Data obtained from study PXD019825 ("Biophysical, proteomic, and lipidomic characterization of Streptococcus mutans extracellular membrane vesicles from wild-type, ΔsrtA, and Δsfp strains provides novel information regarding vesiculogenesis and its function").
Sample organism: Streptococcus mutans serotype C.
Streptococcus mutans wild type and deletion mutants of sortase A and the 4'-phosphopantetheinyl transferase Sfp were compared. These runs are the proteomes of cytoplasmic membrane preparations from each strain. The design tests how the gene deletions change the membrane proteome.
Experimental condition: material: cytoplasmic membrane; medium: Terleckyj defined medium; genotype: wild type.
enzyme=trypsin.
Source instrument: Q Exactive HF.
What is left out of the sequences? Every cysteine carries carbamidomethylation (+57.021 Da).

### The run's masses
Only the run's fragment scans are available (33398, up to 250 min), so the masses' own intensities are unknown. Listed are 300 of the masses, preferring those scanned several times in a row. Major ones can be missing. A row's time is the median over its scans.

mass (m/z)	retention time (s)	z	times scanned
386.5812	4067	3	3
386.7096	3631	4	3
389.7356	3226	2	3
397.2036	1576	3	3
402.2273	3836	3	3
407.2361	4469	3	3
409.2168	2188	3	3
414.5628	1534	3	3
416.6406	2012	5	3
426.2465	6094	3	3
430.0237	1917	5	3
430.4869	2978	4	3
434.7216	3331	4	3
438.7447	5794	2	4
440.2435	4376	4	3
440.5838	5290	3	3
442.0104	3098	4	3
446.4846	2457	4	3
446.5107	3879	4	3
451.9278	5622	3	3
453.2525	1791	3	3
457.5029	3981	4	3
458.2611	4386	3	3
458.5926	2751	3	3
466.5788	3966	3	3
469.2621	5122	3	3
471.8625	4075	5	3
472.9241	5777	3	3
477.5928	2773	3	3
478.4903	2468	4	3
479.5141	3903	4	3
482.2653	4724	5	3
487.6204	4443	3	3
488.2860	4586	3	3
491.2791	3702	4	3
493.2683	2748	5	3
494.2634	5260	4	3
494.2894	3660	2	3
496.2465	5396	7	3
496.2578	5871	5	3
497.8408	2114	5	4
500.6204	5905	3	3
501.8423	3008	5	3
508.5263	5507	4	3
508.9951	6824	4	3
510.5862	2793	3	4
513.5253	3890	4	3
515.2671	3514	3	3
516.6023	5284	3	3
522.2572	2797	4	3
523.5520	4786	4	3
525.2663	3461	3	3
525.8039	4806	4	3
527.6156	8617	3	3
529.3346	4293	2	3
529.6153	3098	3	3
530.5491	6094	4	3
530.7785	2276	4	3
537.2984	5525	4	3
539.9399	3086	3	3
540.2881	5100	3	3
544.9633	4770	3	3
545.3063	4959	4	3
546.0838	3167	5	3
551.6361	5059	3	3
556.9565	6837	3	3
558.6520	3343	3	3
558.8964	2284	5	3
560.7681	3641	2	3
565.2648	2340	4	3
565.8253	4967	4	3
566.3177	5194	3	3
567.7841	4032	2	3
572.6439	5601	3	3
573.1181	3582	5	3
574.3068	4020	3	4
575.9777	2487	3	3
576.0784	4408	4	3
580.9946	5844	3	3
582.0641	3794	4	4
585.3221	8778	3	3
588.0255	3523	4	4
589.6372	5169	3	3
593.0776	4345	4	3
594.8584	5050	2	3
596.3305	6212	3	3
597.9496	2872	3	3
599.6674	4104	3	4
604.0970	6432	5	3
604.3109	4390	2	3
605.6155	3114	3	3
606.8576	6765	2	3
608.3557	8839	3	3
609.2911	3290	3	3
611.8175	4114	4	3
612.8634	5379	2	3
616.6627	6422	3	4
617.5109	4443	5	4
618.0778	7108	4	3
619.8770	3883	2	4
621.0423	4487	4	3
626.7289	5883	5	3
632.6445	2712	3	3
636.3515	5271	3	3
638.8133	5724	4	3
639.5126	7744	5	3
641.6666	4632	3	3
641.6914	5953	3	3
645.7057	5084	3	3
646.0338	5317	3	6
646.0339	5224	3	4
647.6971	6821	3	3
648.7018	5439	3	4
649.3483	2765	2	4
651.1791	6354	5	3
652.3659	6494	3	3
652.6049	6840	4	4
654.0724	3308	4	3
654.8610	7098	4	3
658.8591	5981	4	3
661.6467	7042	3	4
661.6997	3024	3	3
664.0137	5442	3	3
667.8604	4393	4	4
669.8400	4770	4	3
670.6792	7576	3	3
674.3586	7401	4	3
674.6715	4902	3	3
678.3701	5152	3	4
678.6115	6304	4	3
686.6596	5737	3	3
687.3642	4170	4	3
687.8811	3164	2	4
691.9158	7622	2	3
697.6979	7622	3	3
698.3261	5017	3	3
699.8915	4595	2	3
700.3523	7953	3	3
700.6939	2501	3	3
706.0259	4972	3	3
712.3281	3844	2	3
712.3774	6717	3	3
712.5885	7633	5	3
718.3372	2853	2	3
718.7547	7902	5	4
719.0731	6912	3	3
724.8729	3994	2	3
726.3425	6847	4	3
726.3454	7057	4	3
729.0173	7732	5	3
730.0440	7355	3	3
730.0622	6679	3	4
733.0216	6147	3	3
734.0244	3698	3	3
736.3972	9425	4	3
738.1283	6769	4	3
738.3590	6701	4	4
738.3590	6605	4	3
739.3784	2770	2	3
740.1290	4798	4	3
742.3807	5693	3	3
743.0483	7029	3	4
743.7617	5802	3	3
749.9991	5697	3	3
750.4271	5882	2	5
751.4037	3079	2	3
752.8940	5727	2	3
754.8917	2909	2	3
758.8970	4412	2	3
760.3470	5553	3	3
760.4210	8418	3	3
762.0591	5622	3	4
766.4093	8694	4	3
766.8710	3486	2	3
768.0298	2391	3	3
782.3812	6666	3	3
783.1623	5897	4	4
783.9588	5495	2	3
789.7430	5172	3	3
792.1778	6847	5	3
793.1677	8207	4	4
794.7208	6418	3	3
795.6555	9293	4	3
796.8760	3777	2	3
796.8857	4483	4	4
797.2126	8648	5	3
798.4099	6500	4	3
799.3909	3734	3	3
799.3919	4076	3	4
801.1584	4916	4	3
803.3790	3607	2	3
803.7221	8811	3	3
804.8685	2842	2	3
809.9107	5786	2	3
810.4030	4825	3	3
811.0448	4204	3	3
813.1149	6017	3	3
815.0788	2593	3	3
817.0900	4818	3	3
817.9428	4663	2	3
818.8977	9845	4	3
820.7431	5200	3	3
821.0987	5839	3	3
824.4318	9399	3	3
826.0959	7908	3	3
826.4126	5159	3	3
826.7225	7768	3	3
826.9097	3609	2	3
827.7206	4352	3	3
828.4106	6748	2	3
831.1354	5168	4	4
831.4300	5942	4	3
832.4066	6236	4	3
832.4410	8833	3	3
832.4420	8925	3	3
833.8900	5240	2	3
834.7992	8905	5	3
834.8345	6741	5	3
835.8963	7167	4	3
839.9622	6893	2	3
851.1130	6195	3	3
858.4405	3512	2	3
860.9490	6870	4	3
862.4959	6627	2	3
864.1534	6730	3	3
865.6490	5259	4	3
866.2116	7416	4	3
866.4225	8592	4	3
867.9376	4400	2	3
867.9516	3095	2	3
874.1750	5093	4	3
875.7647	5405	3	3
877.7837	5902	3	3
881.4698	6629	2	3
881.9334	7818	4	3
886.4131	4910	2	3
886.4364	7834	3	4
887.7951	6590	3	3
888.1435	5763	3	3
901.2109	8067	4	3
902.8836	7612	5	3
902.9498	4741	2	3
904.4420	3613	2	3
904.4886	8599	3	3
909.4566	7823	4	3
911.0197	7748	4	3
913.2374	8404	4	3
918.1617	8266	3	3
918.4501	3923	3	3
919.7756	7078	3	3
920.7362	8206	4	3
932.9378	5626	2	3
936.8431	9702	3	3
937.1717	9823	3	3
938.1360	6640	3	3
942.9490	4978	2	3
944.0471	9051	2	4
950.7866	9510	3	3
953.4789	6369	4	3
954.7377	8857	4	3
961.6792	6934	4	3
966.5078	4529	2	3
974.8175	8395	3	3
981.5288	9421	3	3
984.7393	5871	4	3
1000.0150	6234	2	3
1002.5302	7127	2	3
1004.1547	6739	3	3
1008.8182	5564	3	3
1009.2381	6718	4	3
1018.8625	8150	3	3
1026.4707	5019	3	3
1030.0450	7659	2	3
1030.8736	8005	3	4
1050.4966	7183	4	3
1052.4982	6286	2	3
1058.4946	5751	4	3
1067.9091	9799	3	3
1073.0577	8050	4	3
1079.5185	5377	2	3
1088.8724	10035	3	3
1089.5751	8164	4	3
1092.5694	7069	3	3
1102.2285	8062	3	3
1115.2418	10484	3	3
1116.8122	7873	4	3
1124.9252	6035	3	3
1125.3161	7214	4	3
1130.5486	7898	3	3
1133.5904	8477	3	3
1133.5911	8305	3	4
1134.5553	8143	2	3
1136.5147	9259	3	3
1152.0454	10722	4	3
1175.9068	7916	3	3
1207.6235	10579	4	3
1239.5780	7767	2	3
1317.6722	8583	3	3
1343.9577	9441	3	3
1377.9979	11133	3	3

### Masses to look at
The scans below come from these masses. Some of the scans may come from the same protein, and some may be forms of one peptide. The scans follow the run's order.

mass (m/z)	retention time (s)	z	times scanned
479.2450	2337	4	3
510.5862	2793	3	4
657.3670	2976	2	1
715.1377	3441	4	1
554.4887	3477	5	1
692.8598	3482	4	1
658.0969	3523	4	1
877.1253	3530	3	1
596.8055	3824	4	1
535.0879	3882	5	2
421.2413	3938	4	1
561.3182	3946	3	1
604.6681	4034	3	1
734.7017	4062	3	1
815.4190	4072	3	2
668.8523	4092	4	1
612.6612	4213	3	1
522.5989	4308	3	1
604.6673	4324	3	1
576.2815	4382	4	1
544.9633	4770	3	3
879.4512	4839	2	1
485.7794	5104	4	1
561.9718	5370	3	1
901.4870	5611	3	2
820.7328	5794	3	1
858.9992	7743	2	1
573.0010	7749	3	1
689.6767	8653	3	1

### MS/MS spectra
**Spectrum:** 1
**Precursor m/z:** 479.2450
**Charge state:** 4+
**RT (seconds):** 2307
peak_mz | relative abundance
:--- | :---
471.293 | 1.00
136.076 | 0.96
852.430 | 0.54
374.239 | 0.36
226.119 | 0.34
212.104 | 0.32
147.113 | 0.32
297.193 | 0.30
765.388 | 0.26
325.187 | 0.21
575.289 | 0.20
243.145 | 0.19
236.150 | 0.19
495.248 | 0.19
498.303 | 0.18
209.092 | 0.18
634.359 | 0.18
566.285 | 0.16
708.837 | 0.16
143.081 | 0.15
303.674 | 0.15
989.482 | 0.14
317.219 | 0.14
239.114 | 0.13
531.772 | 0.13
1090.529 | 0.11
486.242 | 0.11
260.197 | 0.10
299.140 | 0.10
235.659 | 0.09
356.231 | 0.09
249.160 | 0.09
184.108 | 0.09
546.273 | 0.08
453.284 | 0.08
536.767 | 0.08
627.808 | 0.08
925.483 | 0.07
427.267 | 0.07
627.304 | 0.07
Fragment ions: y1 (147.113); y2 (260.197); y3 (317.219); y4 (374.239); y5 (471.293); y5^2+ (236.150); y6 (634.359); y8 (852.430); y9 (989.482); y9^2+ (495.248); y10 (1090.529); y11^2+ (627.304); y12^2+ (708.837); b2 (143.081); b5 (498.303); b8 (925.483); b9^2+ (531.772); b10^2+ (575.289); y4-H2O (356.231); y9-H2O^2+ (486.242); y10-H2O^2+ (536.767); b3-H2O (239.114); b4-H2O^2+ (184.108); b10-H2O^2+ (566.285); int. PGG (212.104); int. NK (243.145); int. PGGL (325.187); int. ANKI (427.267); imm. Y (136.076); y11^2+ isotope (627.808)
Suggested sequence: AANKIYYTHSMYPGGLK [99%]

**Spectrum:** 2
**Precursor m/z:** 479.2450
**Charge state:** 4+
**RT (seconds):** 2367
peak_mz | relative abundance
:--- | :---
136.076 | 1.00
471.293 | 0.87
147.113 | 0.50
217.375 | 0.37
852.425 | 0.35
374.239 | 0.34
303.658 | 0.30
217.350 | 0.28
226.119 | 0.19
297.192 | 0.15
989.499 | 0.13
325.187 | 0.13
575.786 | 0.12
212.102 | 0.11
Same precursor as scan 1. Shared peaks include that scan's y1, y4, y5, y8 and y9.
Fragment ions: y1 (147.113); y4 (374.239); y5 (471.293); y8 (852.425); y9 (989.499); int. PGG (212.102); int. PGGL (325.187); imm. Y (136.076)
Suggested sequence: AANKIYYTHSMYPGGLK [90%]

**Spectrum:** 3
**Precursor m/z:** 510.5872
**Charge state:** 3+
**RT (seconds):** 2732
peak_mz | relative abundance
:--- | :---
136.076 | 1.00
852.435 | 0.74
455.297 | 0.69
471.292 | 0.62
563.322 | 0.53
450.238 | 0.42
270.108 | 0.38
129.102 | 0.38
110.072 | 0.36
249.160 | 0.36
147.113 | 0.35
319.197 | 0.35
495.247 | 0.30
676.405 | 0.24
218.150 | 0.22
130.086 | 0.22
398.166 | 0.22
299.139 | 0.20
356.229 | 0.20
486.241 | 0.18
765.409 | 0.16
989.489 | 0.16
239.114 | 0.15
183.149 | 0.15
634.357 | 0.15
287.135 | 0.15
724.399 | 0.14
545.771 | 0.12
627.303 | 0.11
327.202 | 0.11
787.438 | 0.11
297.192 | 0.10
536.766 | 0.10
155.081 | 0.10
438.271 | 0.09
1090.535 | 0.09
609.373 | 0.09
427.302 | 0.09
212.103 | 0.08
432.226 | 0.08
Compared with scan 1, this peptide measures about 384.21 Da lighter. The peaks in common include scan 1's y1, y5, y6, y8, y9, y9^2+, y10 and y11^2+.
Fragment ions: y1 (147.113); y5 (471.292); y6 (634.357); y8 (852.435); y9 (989.489); y9^2+ (495.247); y10 (1090.535); y10^2+ (545.771); y11^2+ (627.303); y1-H2O (129.102); y1-NH3 (130.086); y9-H2O^2+ (486.241); y10-H2O^2+ (536.766); a2 (249.160); int. PG (155.081); int. PGG (212.103); int. TH (239.114); imm. H (110.072); imm. Y (136.076)
Suggested sequence: IYYTHSMYPGGLK [99%]
Likely co-fragmented peptide: KQVVPGDQLIMTAK (3+), giving y2 (218.150); y3 (319.197); b3 (356.229); y4 (450.238); b4 (455.297); y5 (563.322); b6 (609.373); y6 (676.405); b7 (724.399)

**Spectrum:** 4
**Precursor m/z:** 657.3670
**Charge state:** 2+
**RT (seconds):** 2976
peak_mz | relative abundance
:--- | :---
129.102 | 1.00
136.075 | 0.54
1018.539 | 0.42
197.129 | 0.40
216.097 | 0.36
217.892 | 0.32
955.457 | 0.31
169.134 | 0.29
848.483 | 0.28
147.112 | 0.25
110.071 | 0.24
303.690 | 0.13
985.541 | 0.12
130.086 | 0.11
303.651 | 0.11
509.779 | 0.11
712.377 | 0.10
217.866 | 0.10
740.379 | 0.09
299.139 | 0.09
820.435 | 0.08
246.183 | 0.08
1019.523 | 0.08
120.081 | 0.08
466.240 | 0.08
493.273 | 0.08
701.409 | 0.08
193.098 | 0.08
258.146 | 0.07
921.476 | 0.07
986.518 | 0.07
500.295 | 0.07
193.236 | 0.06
Fragment ions: y1 (147.112); y2 (246.183); y6 (701.409); y7 (848.483); y8 (985.541); y8^2+ (493.273); b2 (216.097); b4 (466.240); b6 (712.377); b8 (955.457); y1-H2O (129.102); y1-NH3 (130.086); imm. H (110.071); imm. F (120.081)
Suggested sequence: SQIHFVENIVK [99%]

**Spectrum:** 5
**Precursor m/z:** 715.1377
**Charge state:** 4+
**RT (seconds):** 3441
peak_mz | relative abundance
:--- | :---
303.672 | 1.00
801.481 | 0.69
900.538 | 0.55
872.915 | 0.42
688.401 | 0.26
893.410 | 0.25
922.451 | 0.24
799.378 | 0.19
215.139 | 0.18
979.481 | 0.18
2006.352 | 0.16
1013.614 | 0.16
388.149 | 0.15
Fragment ions: y6 (688.401); y7 (801.481); y8 (900.538); b15^2+ (799.378); b16^2+ (872.915); b17^2+ (922.451)
Suggested sequence: GKNKPTFTPHTDTGDFVIVINAEKVK via the M+1 peak [60%]; or something unlisted [40%]

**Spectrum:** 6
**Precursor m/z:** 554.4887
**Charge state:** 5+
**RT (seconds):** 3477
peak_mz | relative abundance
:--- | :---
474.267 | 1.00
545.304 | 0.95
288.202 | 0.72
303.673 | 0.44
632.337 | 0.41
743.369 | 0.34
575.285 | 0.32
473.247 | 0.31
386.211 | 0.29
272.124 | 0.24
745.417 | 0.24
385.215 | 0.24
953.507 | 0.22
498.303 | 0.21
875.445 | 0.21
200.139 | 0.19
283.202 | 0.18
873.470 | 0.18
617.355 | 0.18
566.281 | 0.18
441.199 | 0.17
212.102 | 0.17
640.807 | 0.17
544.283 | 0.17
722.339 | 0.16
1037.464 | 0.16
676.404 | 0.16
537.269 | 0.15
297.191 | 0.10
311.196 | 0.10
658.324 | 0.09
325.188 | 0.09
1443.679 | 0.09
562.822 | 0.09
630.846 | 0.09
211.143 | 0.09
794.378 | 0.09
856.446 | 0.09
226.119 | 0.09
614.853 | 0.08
Fragment ions: y2 (288.202); y4 (474.267); y5 (545.304); y6 (632.337); y7 (745.417); y8 (873.470); y12^2+ (614.853); b4 (385.215); b5 (498.303); b10^2+ (575.285); b11^2+ (640.807); b12 (1443.679); b12^2+ (722.339); y8-NH3 (856.446); b10-H2O^2+ (566.281); int. PGG (212.102); int. PGGL (325.188)
Suggested sequence: AANKIYYTHSMYPGGLKQISAGELR [99%]
Likely co-fragmented peptide: GDVLIEYSENASPNR (3+), giving b3 (272.124); y3 (386.211); y4 (473.247); y5 (544.283); y6 (658.324); y9 (1037.464)

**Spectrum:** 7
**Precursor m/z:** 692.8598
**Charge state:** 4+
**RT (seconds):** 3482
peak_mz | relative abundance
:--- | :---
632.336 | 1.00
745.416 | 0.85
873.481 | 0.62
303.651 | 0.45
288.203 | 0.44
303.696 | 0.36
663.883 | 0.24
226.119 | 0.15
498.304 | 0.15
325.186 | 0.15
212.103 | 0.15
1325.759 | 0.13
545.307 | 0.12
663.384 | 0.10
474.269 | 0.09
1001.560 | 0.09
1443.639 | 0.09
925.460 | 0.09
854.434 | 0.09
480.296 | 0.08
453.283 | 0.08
Same neutral mass as scan 6, in a different charge state and at about the same time. Shared peaks include scan 6's b5, y2, y4, y5, y6, y7 and y8.
Fragment ions: y2 (288.203); y4 (474.269); y5 (545.307); y6 (632.336); y7 (745.416); y8 (873.481); y9 (1001.560); y13 (1325.759); y13^2+ (663.384); b5 (498.304); b8 (925.460); b5-H2O (480.296); int. PGG (212.103); int. PGGL (325.186); int. PGGLK (453.283)
Suggested sequence: AANKIYYTHSMYPGGLKQISAGELR [90%]

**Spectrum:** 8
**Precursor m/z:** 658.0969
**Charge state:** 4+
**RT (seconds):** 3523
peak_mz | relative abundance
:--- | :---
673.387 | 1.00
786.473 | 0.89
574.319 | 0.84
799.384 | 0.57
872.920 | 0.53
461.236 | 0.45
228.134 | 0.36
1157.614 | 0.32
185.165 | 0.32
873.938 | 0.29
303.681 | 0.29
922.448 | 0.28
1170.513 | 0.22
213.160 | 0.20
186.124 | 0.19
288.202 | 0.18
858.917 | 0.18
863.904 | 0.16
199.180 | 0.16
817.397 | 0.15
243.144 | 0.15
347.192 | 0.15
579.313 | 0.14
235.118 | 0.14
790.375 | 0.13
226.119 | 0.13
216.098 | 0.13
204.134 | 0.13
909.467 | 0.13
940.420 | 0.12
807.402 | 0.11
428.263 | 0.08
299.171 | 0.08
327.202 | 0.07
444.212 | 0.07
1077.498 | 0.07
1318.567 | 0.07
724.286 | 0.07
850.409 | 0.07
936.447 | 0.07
Fragment ions: y3 (347.192); y4 (461.236); y5 (574.319); y6 (673.387); y7 (786.473); b2 (186.124); b4 (428.263); b15^2+ (799.384); b16^2+ (872.920); b17^2+ (922.448); y4-NH3 (444.212); b15-H2O^2+ (790.375); b16-H2O^2+ (863.904); int. VI-CO (185.165); int. VI (213.160); int. IN (228.134); int. PH (235.118); int. KN (243.144); int. INA (299.171); int. KPT (327.202)
Suggested sequence: GKNKPTFTPHTDTGDFVIVINAEK [90%]

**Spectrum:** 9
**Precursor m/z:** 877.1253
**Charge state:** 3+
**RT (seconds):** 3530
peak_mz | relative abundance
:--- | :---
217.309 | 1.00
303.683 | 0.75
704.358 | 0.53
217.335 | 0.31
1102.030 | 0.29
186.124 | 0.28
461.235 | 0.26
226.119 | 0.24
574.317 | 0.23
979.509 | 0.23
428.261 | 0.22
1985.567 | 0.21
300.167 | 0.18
The same neutral mass as scan 8, in a different charge state and at about the same time. The peaks in common include scan 8's b2, b4, y4 and y5.
Fragment ions: y4 (461.235); y5 (574.317); b2 (186.124); b3 (300.167); b4 (428.261); b13-H2O^2+ (704.358)
Suggested sequence: GKNKPTFTPHTDTGDFVIVINAEK [60%]; or something unlisted [40%]

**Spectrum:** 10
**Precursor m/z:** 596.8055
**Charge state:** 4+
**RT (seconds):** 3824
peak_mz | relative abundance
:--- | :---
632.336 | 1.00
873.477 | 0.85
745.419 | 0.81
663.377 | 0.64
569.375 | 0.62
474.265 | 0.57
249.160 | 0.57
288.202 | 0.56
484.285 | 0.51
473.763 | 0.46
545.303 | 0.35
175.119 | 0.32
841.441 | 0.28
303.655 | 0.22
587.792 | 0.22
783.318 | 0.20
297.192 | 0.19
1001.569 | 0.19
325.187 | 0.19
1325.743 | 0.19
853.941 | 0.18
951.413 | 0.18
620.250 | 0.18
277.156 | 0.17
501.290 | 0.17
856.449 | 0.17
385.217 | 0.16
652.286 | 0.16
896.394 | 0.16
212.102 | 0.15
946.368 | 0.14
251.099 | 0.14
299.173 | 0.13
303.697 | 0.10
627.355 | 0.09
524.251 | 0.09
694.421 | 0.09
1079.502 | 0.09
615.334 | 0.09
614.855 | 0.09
Against scan 6, this peptide measures about 384.21 Da lighter. Recurring here: that scan's y2, y4, y5, y6, y7, y8 and y12^2+.
Fragment ions: y1 (175.119); y2 (288.202); y4 (474.265); y5 (545.303); y6 (632.336); y7 (745.419); y8 (873.477); y9 (1001.569); y9^2+ (501.290); y12^2+ (614.855); y13 (1325.743); y13^2+ (663.377); y16^2+ (853.941); b2 (277.156); b7 (896.394); y8-NH3 (856.449); a2 (249.160); int. PGG (212.102); int. PGGL (325.187)
Suggested sequence: IYYTHSMYPGGLKQISAGELR [99%]

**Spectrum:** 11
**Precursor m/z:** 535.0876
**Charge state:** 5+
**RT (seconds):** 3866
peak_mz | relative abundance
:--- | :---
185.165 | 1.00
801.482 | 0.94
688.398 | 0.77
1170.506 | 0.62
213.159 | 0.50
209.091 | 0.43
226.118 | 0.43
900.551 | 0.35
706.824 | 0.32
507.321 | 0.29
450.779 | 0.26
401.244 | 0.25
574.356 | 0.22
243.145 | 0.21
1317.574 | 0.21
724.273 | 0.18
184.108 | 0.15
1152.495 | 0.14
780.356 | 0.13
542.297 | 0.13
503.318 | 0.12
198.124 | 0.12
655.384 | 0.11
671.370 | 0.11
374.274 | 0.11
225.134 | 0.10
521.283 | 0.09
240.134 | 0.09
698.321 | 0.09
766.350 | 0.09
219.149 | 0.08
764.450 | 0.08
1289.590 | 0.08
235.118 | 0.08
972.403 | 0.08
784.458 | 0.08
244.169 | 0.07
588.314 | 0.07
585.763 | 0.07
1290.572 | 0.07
Fragment ions: y3 (374.274); y4 (503.318); y5 (574.356); y6 (688.398); y7 (801.482); y7^2+ (401.244); y8 (900.551); y8^2+ (450.779); y9^2+ (507.321); b2 (243.145); b5 (588.314); b13^2+ (706.824); b14^2+ (780.356); y6-NH3 (671.370); y7-NH3 (784.458); b2-H2O (225.134); b2-NH3 (226.118); int. VI-CO (185.165); int. VI (213.159); int. PH (235.118)
Suggested sequence: NKPTFTPHTDTGDFVIVINAEKVK [90%]

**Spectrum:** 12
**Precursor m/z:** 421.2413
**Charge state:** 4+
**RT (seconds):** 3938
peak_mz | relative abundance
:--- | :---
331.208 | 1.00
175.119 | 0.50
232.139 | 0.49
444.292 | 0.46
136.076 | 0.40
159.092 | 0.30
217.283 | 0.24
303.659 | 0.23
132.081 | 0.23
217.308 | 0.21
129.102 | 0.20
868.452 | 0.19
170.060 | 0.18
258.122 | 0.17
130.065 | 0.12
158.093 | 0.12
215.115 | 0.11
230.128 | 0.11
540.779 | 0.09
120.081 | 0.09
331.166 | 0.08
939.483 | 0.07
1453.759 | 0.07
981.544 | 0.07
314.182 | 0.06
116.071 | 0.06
Fragment ions: y1 (175.119); y2 (232.139); y3 (331.208); y4 (444.292); b2 (258.122); y1-NH3 (158.093); y2-NH3 (215.115); y3-NH3 (314.182); a2 (230.128); imm. Y (136.076); imm. W (159.092)
Suggested sequence: WAIKDKGYYLIVGR [90%]

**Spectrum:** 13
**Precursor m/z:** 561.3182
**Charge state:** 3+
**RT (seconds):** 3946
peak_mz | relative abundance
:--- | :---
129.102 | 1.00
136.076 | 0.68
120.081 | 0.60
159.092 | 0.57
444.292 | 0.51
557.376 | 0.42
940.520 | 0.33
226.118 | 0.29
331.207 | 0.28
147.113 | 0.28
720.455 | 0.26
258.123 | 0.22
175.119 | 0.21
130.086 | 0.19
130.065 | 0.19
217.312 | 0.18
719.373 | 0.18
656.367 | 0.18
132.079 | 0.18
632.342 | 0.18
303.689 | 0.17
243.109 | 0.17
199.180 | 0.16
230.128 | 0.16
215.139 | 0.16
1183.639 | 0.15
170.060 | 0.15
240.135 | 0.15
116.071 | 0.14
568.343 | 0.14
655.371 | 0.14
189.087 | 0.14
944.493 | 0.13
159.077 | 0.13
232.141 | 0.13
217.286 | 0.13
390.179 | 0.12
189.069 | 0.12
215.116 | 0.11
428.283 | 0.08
The same neutral mass as scan 12, in a different charge state and at about the same time. Shared peaks include that scan's b2, y1, y2, y3 and y4.
Fragment ions: y1 (175.119); y2 (232.141); y3 (331.207); y4 (444.292); y5 (557.376); y8 (940.520); y10 (1183.639); y11^2+ (656.367); b2 (258.123); y2-NH3 (215.116); b8-H2O (944.493); a2 (230.128); imm. Y (136.076); imm. W (159.092)
Suggested sequence: WAIKDKGYYLIVGR [99%]

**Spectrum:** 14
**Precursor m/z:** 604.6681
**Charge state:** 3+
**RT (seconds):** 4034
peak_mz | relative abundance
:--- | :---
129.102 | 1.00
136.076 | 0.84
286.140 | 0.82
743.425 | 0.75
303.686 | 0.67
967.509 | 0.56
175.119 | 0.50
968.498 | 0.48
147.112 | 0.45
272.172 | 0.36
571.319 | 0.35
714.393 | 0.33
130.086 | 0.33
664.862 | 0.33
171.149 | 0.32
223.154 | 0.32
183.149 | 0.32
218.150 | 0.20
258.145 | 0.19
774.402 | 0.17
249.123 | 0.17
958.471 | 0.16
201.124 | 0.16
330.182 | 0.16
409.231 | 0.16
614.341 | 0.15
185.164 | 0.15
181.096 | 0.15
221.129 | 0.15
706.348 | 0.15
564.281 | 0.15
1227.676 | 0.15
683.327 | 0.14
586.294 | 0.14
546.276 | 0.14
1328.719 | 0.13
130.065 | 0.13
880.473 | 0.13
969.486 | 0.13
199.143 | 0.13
Fragment ions: y1 (147.112); y6 (743.425); y7 (880.473); y8 (967.509); y10 (1227.676); y10^2+ (614.341); y11 (1328.719); y11^2+ (664.862); y12^2+ (714.393); b3 (286.140); y1-H2O (129.102); y1-NH3 (130.086); a3 (258.145)
Suggested sequence: N(deam)GIVVTFISHPEELKK [90%]

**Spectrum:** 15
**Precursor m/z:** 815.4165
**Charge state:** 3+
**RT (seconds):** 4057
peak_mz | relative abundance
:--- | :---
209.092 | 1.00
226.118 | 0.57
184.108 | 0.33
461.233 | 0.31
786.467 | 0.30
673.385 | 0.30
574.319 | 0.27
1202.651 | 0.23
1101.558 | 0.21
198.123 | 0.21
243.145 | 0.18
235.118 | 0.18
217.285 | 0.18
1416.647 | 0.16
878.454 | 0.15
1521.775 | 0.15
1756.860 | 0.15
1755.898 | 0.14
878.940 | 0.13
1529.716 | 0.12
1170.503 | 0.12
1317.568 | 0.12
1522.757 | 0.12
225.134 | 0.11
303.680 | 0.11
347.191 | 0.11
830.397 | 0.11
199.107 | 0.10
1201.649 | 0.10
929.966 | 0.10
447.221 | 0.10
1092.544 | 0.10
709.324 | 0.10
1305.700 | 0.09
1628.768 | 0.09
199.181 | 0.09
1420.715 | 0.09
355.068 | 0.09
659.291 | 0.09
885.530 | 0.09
Against scan 8, the neutral mass is about 185.13 Da lighter. The peaks in common include scan 8's y3, y4, y5, y6 and y7.
Fragment ions: y3 (347.191); y4 (461.233); y5 (574.319); y6 (673.385); y7 (786.467); y8 (885.530); y12 (1305.700); y13 (1420.715); y14 (1521.775); y16 (1755.898); y16^2+ (878.454); y20^2+ (1101.558); b2 (243.145); y20-H2O^2+ (1092.544); b2-H2O (225.134); b2-NH3 (226.118); int. PT (199.107); int. PH (235.118); int. PTFT (447.221)
Suggested sequence: NKPTFTPHTDTGDFVIVINAEK [99%]

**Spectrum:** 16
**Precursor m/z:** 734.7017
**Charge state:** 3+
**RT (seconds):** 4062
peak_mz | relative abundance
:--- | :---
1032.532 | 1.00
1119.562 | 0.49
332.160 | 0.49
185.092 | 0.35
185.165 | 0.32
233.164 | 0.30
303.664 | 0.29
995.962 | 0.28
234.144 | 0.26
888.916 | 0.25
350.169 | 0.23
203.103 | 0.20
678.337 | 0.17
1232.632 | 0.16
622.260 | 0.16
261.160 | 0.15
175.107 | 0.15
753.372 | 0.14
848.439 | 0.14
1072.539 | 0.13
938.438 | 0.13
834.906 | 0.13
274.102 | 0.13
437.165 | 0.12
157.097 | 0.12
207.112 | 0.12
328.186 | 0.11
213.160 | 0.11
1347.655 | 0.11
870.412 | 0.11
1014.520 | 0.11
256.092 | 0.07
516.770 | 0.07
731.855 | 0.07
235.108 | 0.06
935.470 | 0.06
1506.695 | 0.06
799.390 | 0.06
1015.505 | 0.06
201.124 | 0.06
Fragment ions: y2 (234.144); y6 (678.337); y8 (848.439); y9 (935.470); y10 (1032.532); y10^2+ (516.770); y11 (1119.562); y12 (1232.632); y13 (1347.655); y15^2+ (753.372); y16^2+ (834.906); y17^2+ (870.412); b2 (203.103); b3 (350.169); y10-H2O (1014.520); y10-NH3 (1015.505); b2-H2O (185.092); b3-H2O (332.160); a2 (175.107); int. LS (201.124); int. AY-CO (207.112); int. FI-CO (233.164); int. AY (235.108); int. GTD-H2O (256.092); int. FI (261.160); int. GTD (274.102); int. YGTD (437.165)
Suggested sequence: TTFIAYGTDLSPSGLSKNDSK [99%]

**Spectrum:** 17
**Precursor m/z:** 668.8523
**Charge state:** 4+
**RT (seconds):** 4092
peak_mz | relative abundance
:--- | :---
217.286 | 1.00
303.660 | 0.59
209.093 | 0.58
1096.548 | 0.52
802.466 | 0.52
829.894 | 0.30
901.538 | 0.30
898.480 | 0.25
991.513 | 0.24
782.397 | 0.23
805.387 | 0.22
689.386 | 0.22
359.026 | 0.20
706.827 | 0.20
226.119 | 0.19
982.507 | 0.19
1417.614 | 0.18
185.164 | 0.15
Compared with scan 11, the neutral mass is about 0.98 Da heavier. Recurring here: that scan's b13^2+. Shifted by that mass: that scan's y6 to 689.386, y7 to 802.466, y8 to 901.538.
Fragment ions: y6 (689.386); y7 (802.466); y8 (901.538); b13^2+ (706.827); b15^2+ (829.894); b2-NH3 (226.119)
Suggested sequence: NKPTFTPHTDTGDFVIVIN(deam)AEKVK [50%]; or something unlisted [50%]

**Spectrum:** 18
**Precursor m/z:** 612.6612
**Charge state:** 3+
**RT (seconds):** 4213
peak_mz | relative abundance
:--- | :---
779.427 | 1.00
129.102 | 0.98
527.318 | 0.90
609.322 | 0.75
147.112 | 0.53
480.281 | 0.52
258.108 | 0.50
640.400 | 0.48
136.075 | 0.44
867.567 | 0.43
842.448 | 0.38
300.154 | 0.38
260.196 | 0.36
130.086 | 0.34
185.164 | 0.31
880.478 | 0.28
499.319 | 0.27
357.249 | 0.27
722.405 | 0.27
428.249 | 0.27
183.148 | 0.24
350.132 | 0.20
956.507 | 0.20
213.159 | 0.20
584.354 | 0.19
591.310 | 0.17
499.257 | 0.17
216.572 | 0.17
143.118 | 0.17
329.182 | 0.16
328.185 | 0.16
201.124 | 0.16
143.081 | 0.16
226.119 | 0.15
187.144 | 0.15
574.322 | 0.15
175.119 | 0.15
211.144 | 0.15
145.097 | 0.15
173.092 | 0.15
Fragment ions: y1 (147.112); y2 (260.196); y4 (480.281); y5 (609.322); y6 (722.405); y7 (779.427); y8 (880.478); b4 (428.249); b5 (527.318); b6 (640.400); b9 (956.507); y1-H2O (129.102); y1-NH3 (130.086); y5-H2O (591.310); a5 (499.319); int. LV-CO (185.164); int. IS (201.124); int. LV (213.159); int. ADL (300.154); int. DLV (328.185); int. EGY (350.132); imm. Y (136.075)
Suggested sequence: KADLVISDNTGIEGYIK [99%]

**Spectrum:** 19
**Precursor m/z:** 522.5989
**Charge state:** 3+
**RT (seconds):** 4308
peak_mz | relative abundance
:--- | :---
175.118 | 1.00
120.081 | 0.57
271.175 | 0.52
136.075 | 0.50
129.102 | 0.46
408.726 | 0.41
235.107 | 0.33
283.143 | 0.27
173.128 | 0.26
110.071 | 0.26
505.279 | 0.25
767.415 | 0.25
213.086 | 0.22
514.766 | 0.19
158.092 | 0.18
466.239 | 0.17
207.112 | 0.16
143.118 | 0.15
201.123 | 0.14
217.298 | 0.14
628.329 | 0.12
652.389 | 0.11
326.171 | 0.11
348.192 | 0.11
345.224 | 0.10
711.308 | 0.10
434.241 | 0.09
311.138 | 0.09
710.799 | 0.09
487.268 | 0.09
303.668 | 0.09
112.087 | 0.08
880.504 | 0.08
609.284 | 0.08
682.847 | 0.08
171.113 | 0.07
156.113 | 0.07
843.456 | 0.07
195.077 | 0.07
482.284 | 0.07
Fragment ions: y1 (175.118); y6^2+ (408.726); y7^2+ (466.239); y8^2+ (514.766); y10^2+ (628.329); b2 (311.138); y1-NH3 (158.092); a2 (283.143); int. GL-CO (143.118); int. GL (171.113); int. PD (213.086); imm. R-NH3 (112.087); imm. F (120.081); imm. Y (136.075)
Suggested sequence: FYINPDGLEWRR [90%]

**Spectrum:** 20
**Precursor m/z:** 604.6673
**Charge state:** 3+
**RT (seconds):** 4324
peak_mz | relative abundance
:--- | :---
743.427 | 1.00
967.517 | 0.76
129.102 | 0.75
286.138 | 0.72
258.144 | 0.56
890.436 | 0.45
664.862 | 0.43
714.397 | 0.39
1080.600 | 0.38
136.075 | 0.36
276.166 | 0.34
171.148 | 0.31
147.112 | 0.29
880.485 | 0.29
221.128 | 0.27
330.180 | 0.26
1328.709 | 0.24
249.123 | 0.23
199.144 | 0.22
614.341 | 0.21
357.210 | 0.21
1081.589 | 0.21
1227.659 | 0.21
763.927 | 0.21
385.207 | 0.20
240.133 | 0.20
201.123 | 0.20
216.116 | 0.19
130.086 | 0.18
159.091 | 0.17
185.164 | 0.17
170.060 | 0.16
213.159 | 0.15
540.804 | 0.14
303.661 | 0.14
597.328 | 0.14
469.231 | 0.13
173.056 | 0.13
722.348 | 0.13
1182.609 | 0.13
Same precursor as scan 14, but 5 min later. Shared peaks include scan 14's y6, y7, y8, y10, y10^2+, y11, y11^2+ and y12^2+.
Fragment ions: y1 (147.112); y6 (743.427); y7 (880.485); y8 (967.517); y9 (1080.600); y9^2+ (540.804); y10 (1227.659); y10^2+ (614.341); y11 (1328.709); y11^2+ (664.862); y12^2+ (714.397); y13^2+ (763.927); b2 (173.056); b3 (286.138); b4 (385.207); y1-H2O (129.102); y1-NH3 (130.086); a3 (258.144); a4 (357.210); int. VV-CO (171.148); int. IV-CO (185.164); int. VV (199.144); int. VT (201.123); int. IV (213.159); int. TF-CO (221.128); int. TF (249.123); int. PEEL (469.231)
Suggested sequence: N(deam)GIVVTFISHPEELKK [95%]

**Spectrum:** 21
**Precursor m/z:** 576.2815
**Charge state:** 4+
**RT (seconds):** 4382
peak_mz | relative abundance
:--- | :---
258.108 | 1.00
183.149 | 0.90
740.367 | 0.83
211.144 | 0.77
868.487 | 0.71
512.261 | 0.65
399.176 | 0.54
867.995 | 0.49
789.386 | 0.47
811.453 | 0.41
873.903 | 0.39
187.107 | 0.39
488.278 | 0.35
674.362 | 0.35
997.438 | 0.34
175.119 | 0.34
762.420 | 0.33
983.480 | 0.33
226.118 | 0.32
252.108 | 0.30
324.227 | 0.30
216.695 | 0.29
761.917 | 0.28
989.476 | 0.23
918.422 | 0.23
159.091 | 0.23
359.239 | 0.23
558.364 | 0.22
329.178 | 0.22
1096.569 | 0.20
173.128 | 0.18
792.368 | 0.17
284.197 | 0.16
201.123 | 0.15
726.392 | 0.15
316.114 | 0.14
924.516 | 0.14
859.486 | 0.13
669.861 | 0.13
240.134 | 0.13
Fragment ions: none
Suggested sequence: unassigned

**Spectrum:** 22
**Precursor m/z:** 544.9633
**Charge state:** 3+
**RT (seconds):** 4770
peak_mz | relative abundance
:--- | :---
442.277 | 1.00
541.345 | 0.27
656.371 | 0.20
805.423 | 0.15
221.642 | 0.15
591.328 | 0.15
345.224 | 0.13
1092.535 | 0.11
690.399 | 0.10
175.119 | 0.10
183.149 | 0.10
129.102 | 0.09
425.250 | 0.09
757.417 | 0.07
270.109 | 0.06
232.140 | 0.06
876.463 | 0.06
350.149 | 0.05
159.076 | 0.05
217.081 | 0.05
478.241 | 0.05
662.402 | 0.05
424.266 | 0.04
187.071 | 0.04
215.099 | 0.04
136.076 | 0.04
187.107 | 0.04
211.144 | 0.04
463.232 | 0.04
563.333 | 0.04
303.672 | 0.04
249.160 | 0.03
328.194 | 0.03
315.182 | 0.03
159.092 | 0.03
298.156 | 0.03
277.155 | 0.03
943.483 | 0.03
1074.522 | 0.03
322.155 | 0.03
Fragment ions: y1 (175.119); y2 (232.140); y3 (345.224); y4 (442.277); y4^2+ (221.642); y5 (541.345); y6 (656.371); y7 (757.417); y9 (943.483); b2 (315.182); b3 (478.241); b4 (591.328); b5 (690.399); b6 (805.423); b7 (876.463); b9 (1092.535); y3-NH3 (328.194); y4-H2O (424.266); y4-NH3 (425.250); b2-NH3 (298.156); b9-H2O (1074.522); a4 (563.333); a5 (662.402); int. DA-CO (159.076); int. PL-CO (183.149); int. DA (187.071); int. PL (211.144); int. TD (217.081); int. YI-CO (249.160); int. YI (277.155); int. WY-CO (322.155); int. WY (350.149); int. WYI (463.232); imm. Y (136.076); imm. W (159.092)
Suggested sequence: KWYIVDATDVPLGR [99%]

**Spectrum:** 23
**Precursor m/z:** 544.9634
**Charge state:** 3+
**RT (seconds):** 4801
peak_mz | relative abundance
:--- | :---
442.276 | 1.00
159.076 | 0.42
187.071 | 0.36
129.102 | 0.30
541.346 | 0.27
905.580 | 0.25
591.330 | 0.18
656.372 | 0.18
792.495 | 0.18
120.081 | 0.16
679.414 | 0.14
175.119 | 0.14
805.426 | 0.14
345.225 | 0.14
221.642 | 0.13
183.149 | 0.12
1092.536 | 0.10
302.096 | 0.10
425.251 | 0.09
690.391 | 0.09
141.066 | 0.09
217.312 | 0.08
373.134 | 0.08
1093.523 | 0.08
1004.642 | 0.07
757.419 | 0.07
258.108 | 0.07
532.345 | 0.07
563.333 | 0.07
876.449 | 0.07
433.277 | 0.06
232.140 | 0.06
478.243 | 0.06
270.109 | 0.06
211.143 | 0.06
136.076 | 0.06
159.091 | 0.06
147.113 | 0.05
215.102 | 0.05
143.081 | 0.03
Same precursor as scan 22. Shared peaks include scan 22's y1, y2, y3, y4, y4^2+, y5, y6 and y7.
Fragment ions: y1 (175.119); y2 (232.140); y3 (345.225); y4 (442.276); y4^2+ (221.642); y5 (541.346); y6 (656.372); y7 (757.419); b3 (478.243); b4 (591.330); b5 (690.391); b6 (805.426); b9 (1092.536); y4-NH3 (425.251); a4 (563.333); int. DA-CO (159.076); int. PL-CO (183.149); int. DA (187.071); int. PL (211.143); int. VD (215.102); imm. Y (136.076); imm. W (159.091)
Suggested sequence: KWYIVDATDVPLGR [99%]

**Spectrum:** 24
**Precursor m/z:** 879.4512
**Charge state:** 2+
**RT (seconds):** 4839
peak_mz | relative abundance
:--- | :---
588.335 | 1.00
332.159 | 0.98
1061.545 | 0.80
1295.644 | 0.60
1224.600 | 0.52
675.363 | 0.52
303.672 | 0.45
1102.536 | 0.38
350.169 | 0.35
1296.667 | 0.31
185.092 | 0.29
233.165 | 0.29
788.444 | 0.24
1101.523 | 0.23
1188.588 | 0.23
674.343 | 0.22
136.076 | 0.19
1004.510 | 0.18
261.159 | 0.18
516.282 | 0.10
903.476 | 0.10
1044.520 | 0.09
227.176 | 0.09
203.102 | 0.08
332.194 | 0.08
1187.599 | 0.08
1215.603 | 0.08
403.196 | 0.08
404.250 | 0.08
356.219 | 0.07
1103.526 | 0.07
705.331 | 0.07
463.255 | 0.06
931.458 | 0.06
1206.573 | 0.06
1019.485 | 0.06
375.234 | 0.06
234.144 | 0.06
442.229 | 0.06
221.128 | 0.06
Relative to scan 16, the neutral mass is about 444.20 Da lighter. Shared peaks include that scan's b2, b3 and y2. Shifted by that mass: that scan's y8 to 404.250 (y4 here), y10 to 588.335 (y6 here), y11 to 675.363 (y7 here), y12 to 788.444 (y8 here), y13 to 903.476 (y9 here).
Fragment ions: y2 (234.144); y4 (404.250); y6 (588.335); y7 (675.363); y8 (788.444); y9 (903.476); y11 (1061.545); y12 (1224.600); y13 (1295.644); b2 (203.102); b3 (350.169); b4 (463.255); y11-NH3 (1044.520); b2-H2O (185.092); b3-H2O (332.159); b5-H2O (516.282); int. FI-CO (233.165); int. FI (261.159); int. FIA (332.194); int. PSGLS (442.229); imm. Y (136.076)
Suggested sequence: TTFIAYGTDLSPSGLSK [99%]

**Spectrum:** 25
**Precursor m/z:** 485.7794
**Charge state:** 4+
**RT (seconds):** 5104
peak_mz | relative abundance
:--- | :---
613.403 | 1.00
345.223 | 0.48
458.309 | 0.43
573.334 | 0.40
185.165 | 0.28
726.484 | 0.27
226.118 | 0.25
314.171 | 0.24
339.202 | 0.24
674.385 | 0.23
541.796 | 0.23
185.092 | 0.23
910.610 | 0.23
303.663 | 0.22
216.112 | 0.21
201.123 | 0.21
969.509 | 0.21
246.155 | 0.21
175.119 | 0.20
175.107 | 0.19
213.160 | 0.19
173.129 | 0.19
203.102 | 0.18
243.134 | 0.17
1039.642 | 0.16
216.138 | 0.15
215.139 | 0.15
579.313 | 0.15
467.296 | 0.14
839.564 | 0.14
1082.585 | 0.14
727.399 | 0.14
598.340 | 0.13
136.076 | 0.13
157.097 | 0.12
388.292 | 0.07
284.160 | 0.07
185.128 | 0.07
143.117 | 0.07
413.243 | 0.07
Fragment ions: y1 (175.119); y2 (246.155); y3 (345.223); y4 (458.309); y5 (573.334); y6 (674.385); b8 (969.509); b9 (1082.585); b9^2+ (541.796); b10^2+ (598.340); y7-H2O (727.399)
Suggested sequence: FKNHELSLLLATDLVAR [60%]; or FKNHEISLLLATDLVAR [35%]
Likely co-fragmented peptide: TTVLEAILPQLKK (3+), giving b2 (203.102); y3 (388.292); y5 (613.403); y6 (726.484); y7 (839.564); y8 (910.610); y9 (1039.642)

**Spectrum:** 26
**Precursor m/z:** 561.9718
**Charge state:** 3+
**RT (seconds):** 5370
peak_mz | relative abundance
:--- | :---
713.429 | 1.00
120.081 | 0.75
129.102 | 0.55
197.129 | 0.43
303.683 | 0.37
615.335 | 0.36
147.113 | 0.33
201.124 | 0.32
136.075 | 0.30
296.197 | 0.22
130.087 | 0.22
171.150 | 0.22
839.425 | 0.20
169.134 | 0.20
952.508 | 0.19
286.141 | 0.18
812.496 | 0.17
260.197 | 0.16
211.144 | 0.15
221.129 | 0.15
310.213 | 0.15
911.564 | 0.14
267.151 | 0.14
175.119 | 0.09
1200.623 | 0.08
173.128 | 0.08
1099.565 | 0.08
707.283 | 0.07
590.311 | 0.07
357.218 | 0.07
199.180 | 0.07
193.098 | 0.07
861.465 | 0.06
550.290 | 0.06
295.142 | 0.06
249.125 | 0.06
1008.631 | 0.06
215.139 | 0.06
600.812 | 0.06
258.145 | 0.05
Against scan 20, the neutral mass is about 128.09 Da lighter. Recurring here: that scan's b3 and y1. Shifted by that mass, divided by the ion's charge: that scan's y6 to 615.335 (y5 here), y8 to 839.425 (y7 here), y9 to 952.508 (y8 here), y10 to 1099.565 (y9 here), y10^2+ to 550.290 (y9^2+ here).
Fragment ions: y1 (147.113); y2 (260.197); y5 (615.335); y7 (839.425); y8 (952.508); y9 (1099.565); y9^2+ (550.290); y10 (1200.623); y10^2+ (600.812); b3 (286.141); y1-H2O (129.102); y1-NH3 (130.087); a3 (258.145); imm. F (120.081)
Suggested sequence: N(deam)GIVVTFISHPEELK [90%]

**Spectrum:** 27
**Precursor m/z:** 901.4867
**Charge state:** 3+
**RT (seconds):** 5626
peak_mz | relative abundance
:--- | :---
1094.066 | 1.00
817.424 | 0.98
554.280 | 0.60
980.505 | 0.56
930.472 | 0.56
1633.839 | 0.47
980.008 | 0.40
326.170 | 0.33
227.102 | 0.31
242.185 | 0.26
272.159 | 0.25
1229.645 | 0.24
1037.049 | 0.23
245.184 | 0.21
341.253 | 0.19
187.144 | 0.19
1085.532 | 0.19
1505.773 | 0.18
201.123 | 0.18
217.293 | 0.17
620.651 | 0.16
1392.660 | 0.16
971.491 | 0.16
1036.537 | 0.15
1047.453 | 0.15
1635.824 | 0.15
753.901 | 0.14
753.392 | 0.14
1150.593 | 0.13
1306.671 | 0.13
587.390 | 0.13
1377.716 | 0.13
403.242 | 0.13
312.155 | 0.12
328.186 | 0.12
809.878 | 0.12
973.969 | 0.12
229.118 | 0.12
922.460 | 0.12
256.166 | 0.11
Fragment ions: y2 (245.184); b2 (242.185); b3 (341.253); b5 (587.390); b12 (1306.671); b13 (1377.716); b14 (1505.773); b14^2+ (753.392); b15 (1633.839); b15^2+ (817.424); b17^2+ (930.472); b18^2+ (980.008); b19^2+ (1036.537); b20^2+ (1094.066); b21^2+ (1150.593); b23^2+ (1229.645); b9-NH3 (980.505); b18-NH3^2+ (971.491); b20-NH3^2+ (1085.532); int. EV-CO (201.123); int. PE (227.102); int. EV (229.118); int. ITG (272.159); int. PEV (326.170); int. VLD (328.186); int. PEVLD (554.280)
Suggested sequence: LKVFVGSEHTHAAQQPEVLDITGLI [99%]

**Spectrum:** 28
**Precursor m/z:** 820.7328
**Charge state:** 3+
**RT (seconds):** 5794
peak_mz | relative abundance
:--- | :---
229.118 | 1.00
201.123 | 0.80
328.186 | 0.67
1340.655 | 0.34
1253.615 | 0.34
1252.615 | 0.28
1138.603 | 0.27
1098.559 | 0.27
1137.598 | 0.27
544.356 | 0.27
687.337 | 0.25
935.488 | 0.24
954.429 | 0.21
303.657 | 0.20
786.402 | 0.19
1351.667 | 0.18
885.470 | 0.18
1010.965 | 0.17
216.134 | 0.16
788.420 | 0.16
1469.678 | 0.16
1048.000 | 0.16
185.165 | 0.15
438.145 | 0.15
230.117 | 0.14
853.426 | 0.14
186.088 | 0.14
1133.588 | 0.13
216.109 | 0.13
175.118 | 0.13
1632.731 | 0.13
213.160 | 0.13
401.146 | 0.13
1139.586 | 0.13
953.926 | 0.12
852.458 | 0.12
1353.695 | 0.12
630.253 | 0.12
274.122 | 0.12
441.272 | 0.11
Fragment ions: y4 (544.356); y6 (788.420); y7 (935.488); y8 (1098.559); y11 (1340.655); y12 (1469.678); y15^2+ (953.926); b2 (229.118); b3 (328.186); b4 (441.272); a2 (201.123); int. LV-CO (185.165); int. NA (186.088); int. LV (213.160); int. IC (274.122); int. CNY (438.145); y15^2+ isotope (954.429)
Suggested sequence: DLVIICNYEGNAYFEDLRQK [99%]

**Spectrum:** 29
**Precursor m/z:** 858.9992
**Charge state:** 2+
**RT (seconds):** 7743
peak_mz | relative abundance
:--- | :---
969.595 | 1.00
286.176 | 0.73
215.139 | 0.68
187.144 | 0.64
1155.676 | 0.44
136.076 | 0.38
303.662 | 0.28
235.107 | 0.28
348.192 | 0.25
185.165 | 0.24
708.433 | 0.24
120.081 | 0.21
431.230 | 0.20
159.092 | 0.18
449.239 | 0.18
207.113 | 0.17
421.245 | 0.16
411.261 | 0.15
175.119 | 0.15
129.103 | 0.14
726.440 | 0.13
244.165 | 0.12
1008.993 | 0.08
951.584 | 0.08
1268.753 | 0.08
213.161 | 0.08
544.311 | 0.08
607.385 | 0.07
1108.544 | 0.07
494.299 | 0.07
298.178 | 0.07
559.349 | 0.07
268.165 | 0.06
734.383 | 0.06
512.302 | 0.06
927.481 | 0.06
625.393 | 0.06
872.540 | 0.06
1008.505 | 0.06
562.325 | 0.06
Fragment ions: y2 (244.165); y5 (559.349); y8 (872.540); y9 (969.595); y10 (1155.676); y11 (1268.753); b2 (215.139); b3 (286.176); b4 (449.239); b5 (562.325); y1-H2O (129.103); y9-H2O (951.584); b3-H2O (268.165); b4-H2O (431.230); b5-H2O (544.311); a2 (187.144); a4 (421.245); int. AY-CO (207.113); int. AY (235.107); int. PSL (298.178); int. LAY (348.192); int. PSLL (411.261); int. PSLLTL (625.393); imm. Y (136.076); imm. W (159.092)
Suggested sequence: TLAYLWPSLLTLTPK [99%]

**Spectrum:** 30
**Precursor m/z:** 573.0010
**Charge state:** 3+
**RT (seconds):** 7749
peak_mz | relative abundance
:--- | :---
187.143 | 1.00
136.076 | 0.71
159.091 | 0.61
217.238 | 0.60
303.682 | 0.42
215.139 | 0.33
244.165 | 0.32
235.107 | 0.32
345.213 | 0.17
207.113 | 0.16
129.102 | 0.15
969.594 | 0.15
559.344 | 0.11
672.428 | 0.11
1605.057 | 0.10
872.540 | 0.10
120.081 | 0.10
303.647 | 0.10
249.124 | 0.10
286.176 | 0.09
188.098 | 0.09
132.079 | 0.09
Same neutral mass as scan 29, at another charge and at about the same time. Shared peaks include that scan's b2, b3, y2, y5, y8 and y9.
Fragment ions: y2 (244.165); y3 (345.213); y5 (559.344); y6 (672.428); y8 (872.540); y9 (969.594); b2 (215.139); b3 (286.176); y1-H2O (129.102); a2 (187.143); int. AY-CO (207.113); int. AY (235.107); imm. Y (136.076); imm. W (159.091)
Suggested sequence: TLAYLWPSLLTLTPK [99%]

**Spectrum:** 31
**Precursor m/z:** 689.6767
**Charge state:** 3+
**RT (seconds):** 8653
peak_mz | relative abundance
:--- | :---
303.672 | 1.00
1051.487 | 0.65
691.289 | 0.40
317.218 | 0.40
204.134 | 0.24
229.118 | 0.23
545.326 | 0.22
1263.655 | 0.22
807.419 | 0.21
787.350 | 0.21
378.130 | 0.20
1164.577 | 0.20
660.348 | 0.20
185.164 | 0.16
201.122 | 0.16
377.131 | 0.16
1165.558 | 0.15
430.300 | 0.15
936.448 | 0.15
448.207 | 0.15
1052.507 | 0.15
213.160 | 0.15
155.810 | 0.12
Fragment ions: y2 (204.134); y3 (317.218); y4 (430.300); y5 (545.326); y6 (660.348); y7 (807.419); y9 (1051.487); y10 (1164.577); y11 (1263.655); b3 (377.131); b6 (691.289); b7-NH3 (787.350); int. IV-CO (185.164); int. LD-CO (201.122); int. IV (213.160); int. LD (229.118); int. FDD (378.130)
Suggested sequence: MMNVNTIVLDEFDDLLGK [99%]

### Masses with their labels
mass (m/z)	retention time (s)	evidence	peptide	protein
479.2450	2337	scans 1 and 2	AANKIYYTHSMYPGGLK	rplM
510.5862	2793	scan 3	IYYTHSMYPGGLK	rplM
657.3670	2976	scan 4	SQIHFVENIVK	a variant or close relative of RNA helicase (Q8DTF9)
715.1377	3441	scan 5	GKNKPTFTPHTDTGDFVIVINAEKVK via the M+1 peak (uncertain)	rplM, if the peptide is right
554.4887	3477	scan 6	AANKIYYTHSMYPGGLKQISAGELR	rplM
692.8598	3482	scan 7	AANKIYYTHSMYPGGLKQISAGELR	rplM
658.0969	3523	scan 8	GKNKPTFTPHTDTGDFVIVINAEK	rplM
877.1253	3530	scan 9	GKNKPTFTPHTDTGDFVIVINAEK (uncertain)	rplM, if the peptide is right
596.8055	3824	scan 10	IYYTHSMYPGGLKQISAGELR	rplM
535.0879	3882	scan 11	NKPTFTPHTDTGDFVIVINAEKVK	rplM
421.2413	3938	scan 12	WAIKDKGYYLIVGR	Glycosyltransferase family 1 protein (A0AAX1K579)
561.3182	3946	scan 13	WAIKDKGYYLIVGR	Glycosyltransferase family 1 protein (A0AAX1K579)
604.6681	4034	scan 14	N(deam)GIVVTFISHPEELKK	RNA helicase (Q8DTF9)
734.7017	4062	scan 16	TTFIAYGTDLSPSGLSKNDSK	Glycosyltransferase family 1 protein (A0AAX1K579)
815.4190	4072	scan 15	NKPTFTPHTDTGDFVIVINAEK	rplM
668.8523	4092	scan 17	NKPTFTPHTDTGDFVIVIN(deam)AEKVK (uncertain)	rplM, if the peptide is right
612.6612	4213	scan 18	KADLVISDNTGIEGYIK	Glycosyltransferase family 1 protein (A0AAX1K579)
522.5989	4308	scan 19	FYINPDGLEWRR	Glycosyltransferase family 1 protein (A0AAX1K579)
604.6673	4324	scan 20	N(deam)GIVVTFISHPEELKK	RNA helicase (Q8DTF9)
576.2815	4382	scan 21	unlabelled	-
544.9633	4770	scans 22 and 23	KWYIVDATDVPLGR	rplM
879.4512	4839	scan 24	TTFIAYGTDLSPSGLSK	Glycosyltransferase family 1 protein (A0AAX1K579)
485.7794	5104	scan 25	FKNHELSLLLATDLVAR (I or L uncertain)	RNA helicase (Q8DTF9)
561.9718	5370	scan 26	N(deam)GIVVTFISHPEELK	RNA helicase (Q8DTF9)
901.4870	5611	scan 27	LKVFVGSEHTHAAQQPEVLDITGLI	rplM
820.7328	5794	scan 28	DLVIICNYEGNAYFEDLRQK	Glycosyltransferase family 1 protein (A0AAX1K579)
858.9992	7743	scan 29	TLAYLWPSLLTLTPK	RNA helicase (Q8DTF9)
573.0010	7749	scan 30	TLAYLWPSLLTLTPK	RNA helicase (Q8DTF9)
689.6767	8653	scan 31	MMNVNTIVLDEFDDLLGK	RNA helicase (Q8DTF9)

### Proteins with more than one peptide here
- Scans 1, 2, 3, 6, 7, 8, 10, 11, 15, 22, 23 and 27: 9 peptides of Large ribosomal subunit protein uL13 (rplM, A0AAX1K2P0). These scans cover residues 16-29, 40-65, 71-95 and 124-148 of its 148 residues. Scans 5, 9 and 17 may belong here too.
- Scans 4, 14, 20, 25, 26, 29, 30 and 31: 6 peptides of RNA helicase (SMU_1388, Q8DTF9) or of its close relatives.
- Scans 12, 13, 16, 18, 19, 24 and 28: 6 peptides of Glycosyltransferase family 1 protein (IGS65_004000, A0AAX1K579). These scans cover residues 121-132, 153-169, 177-197, 205-218 and 240-259 of its 384 residues.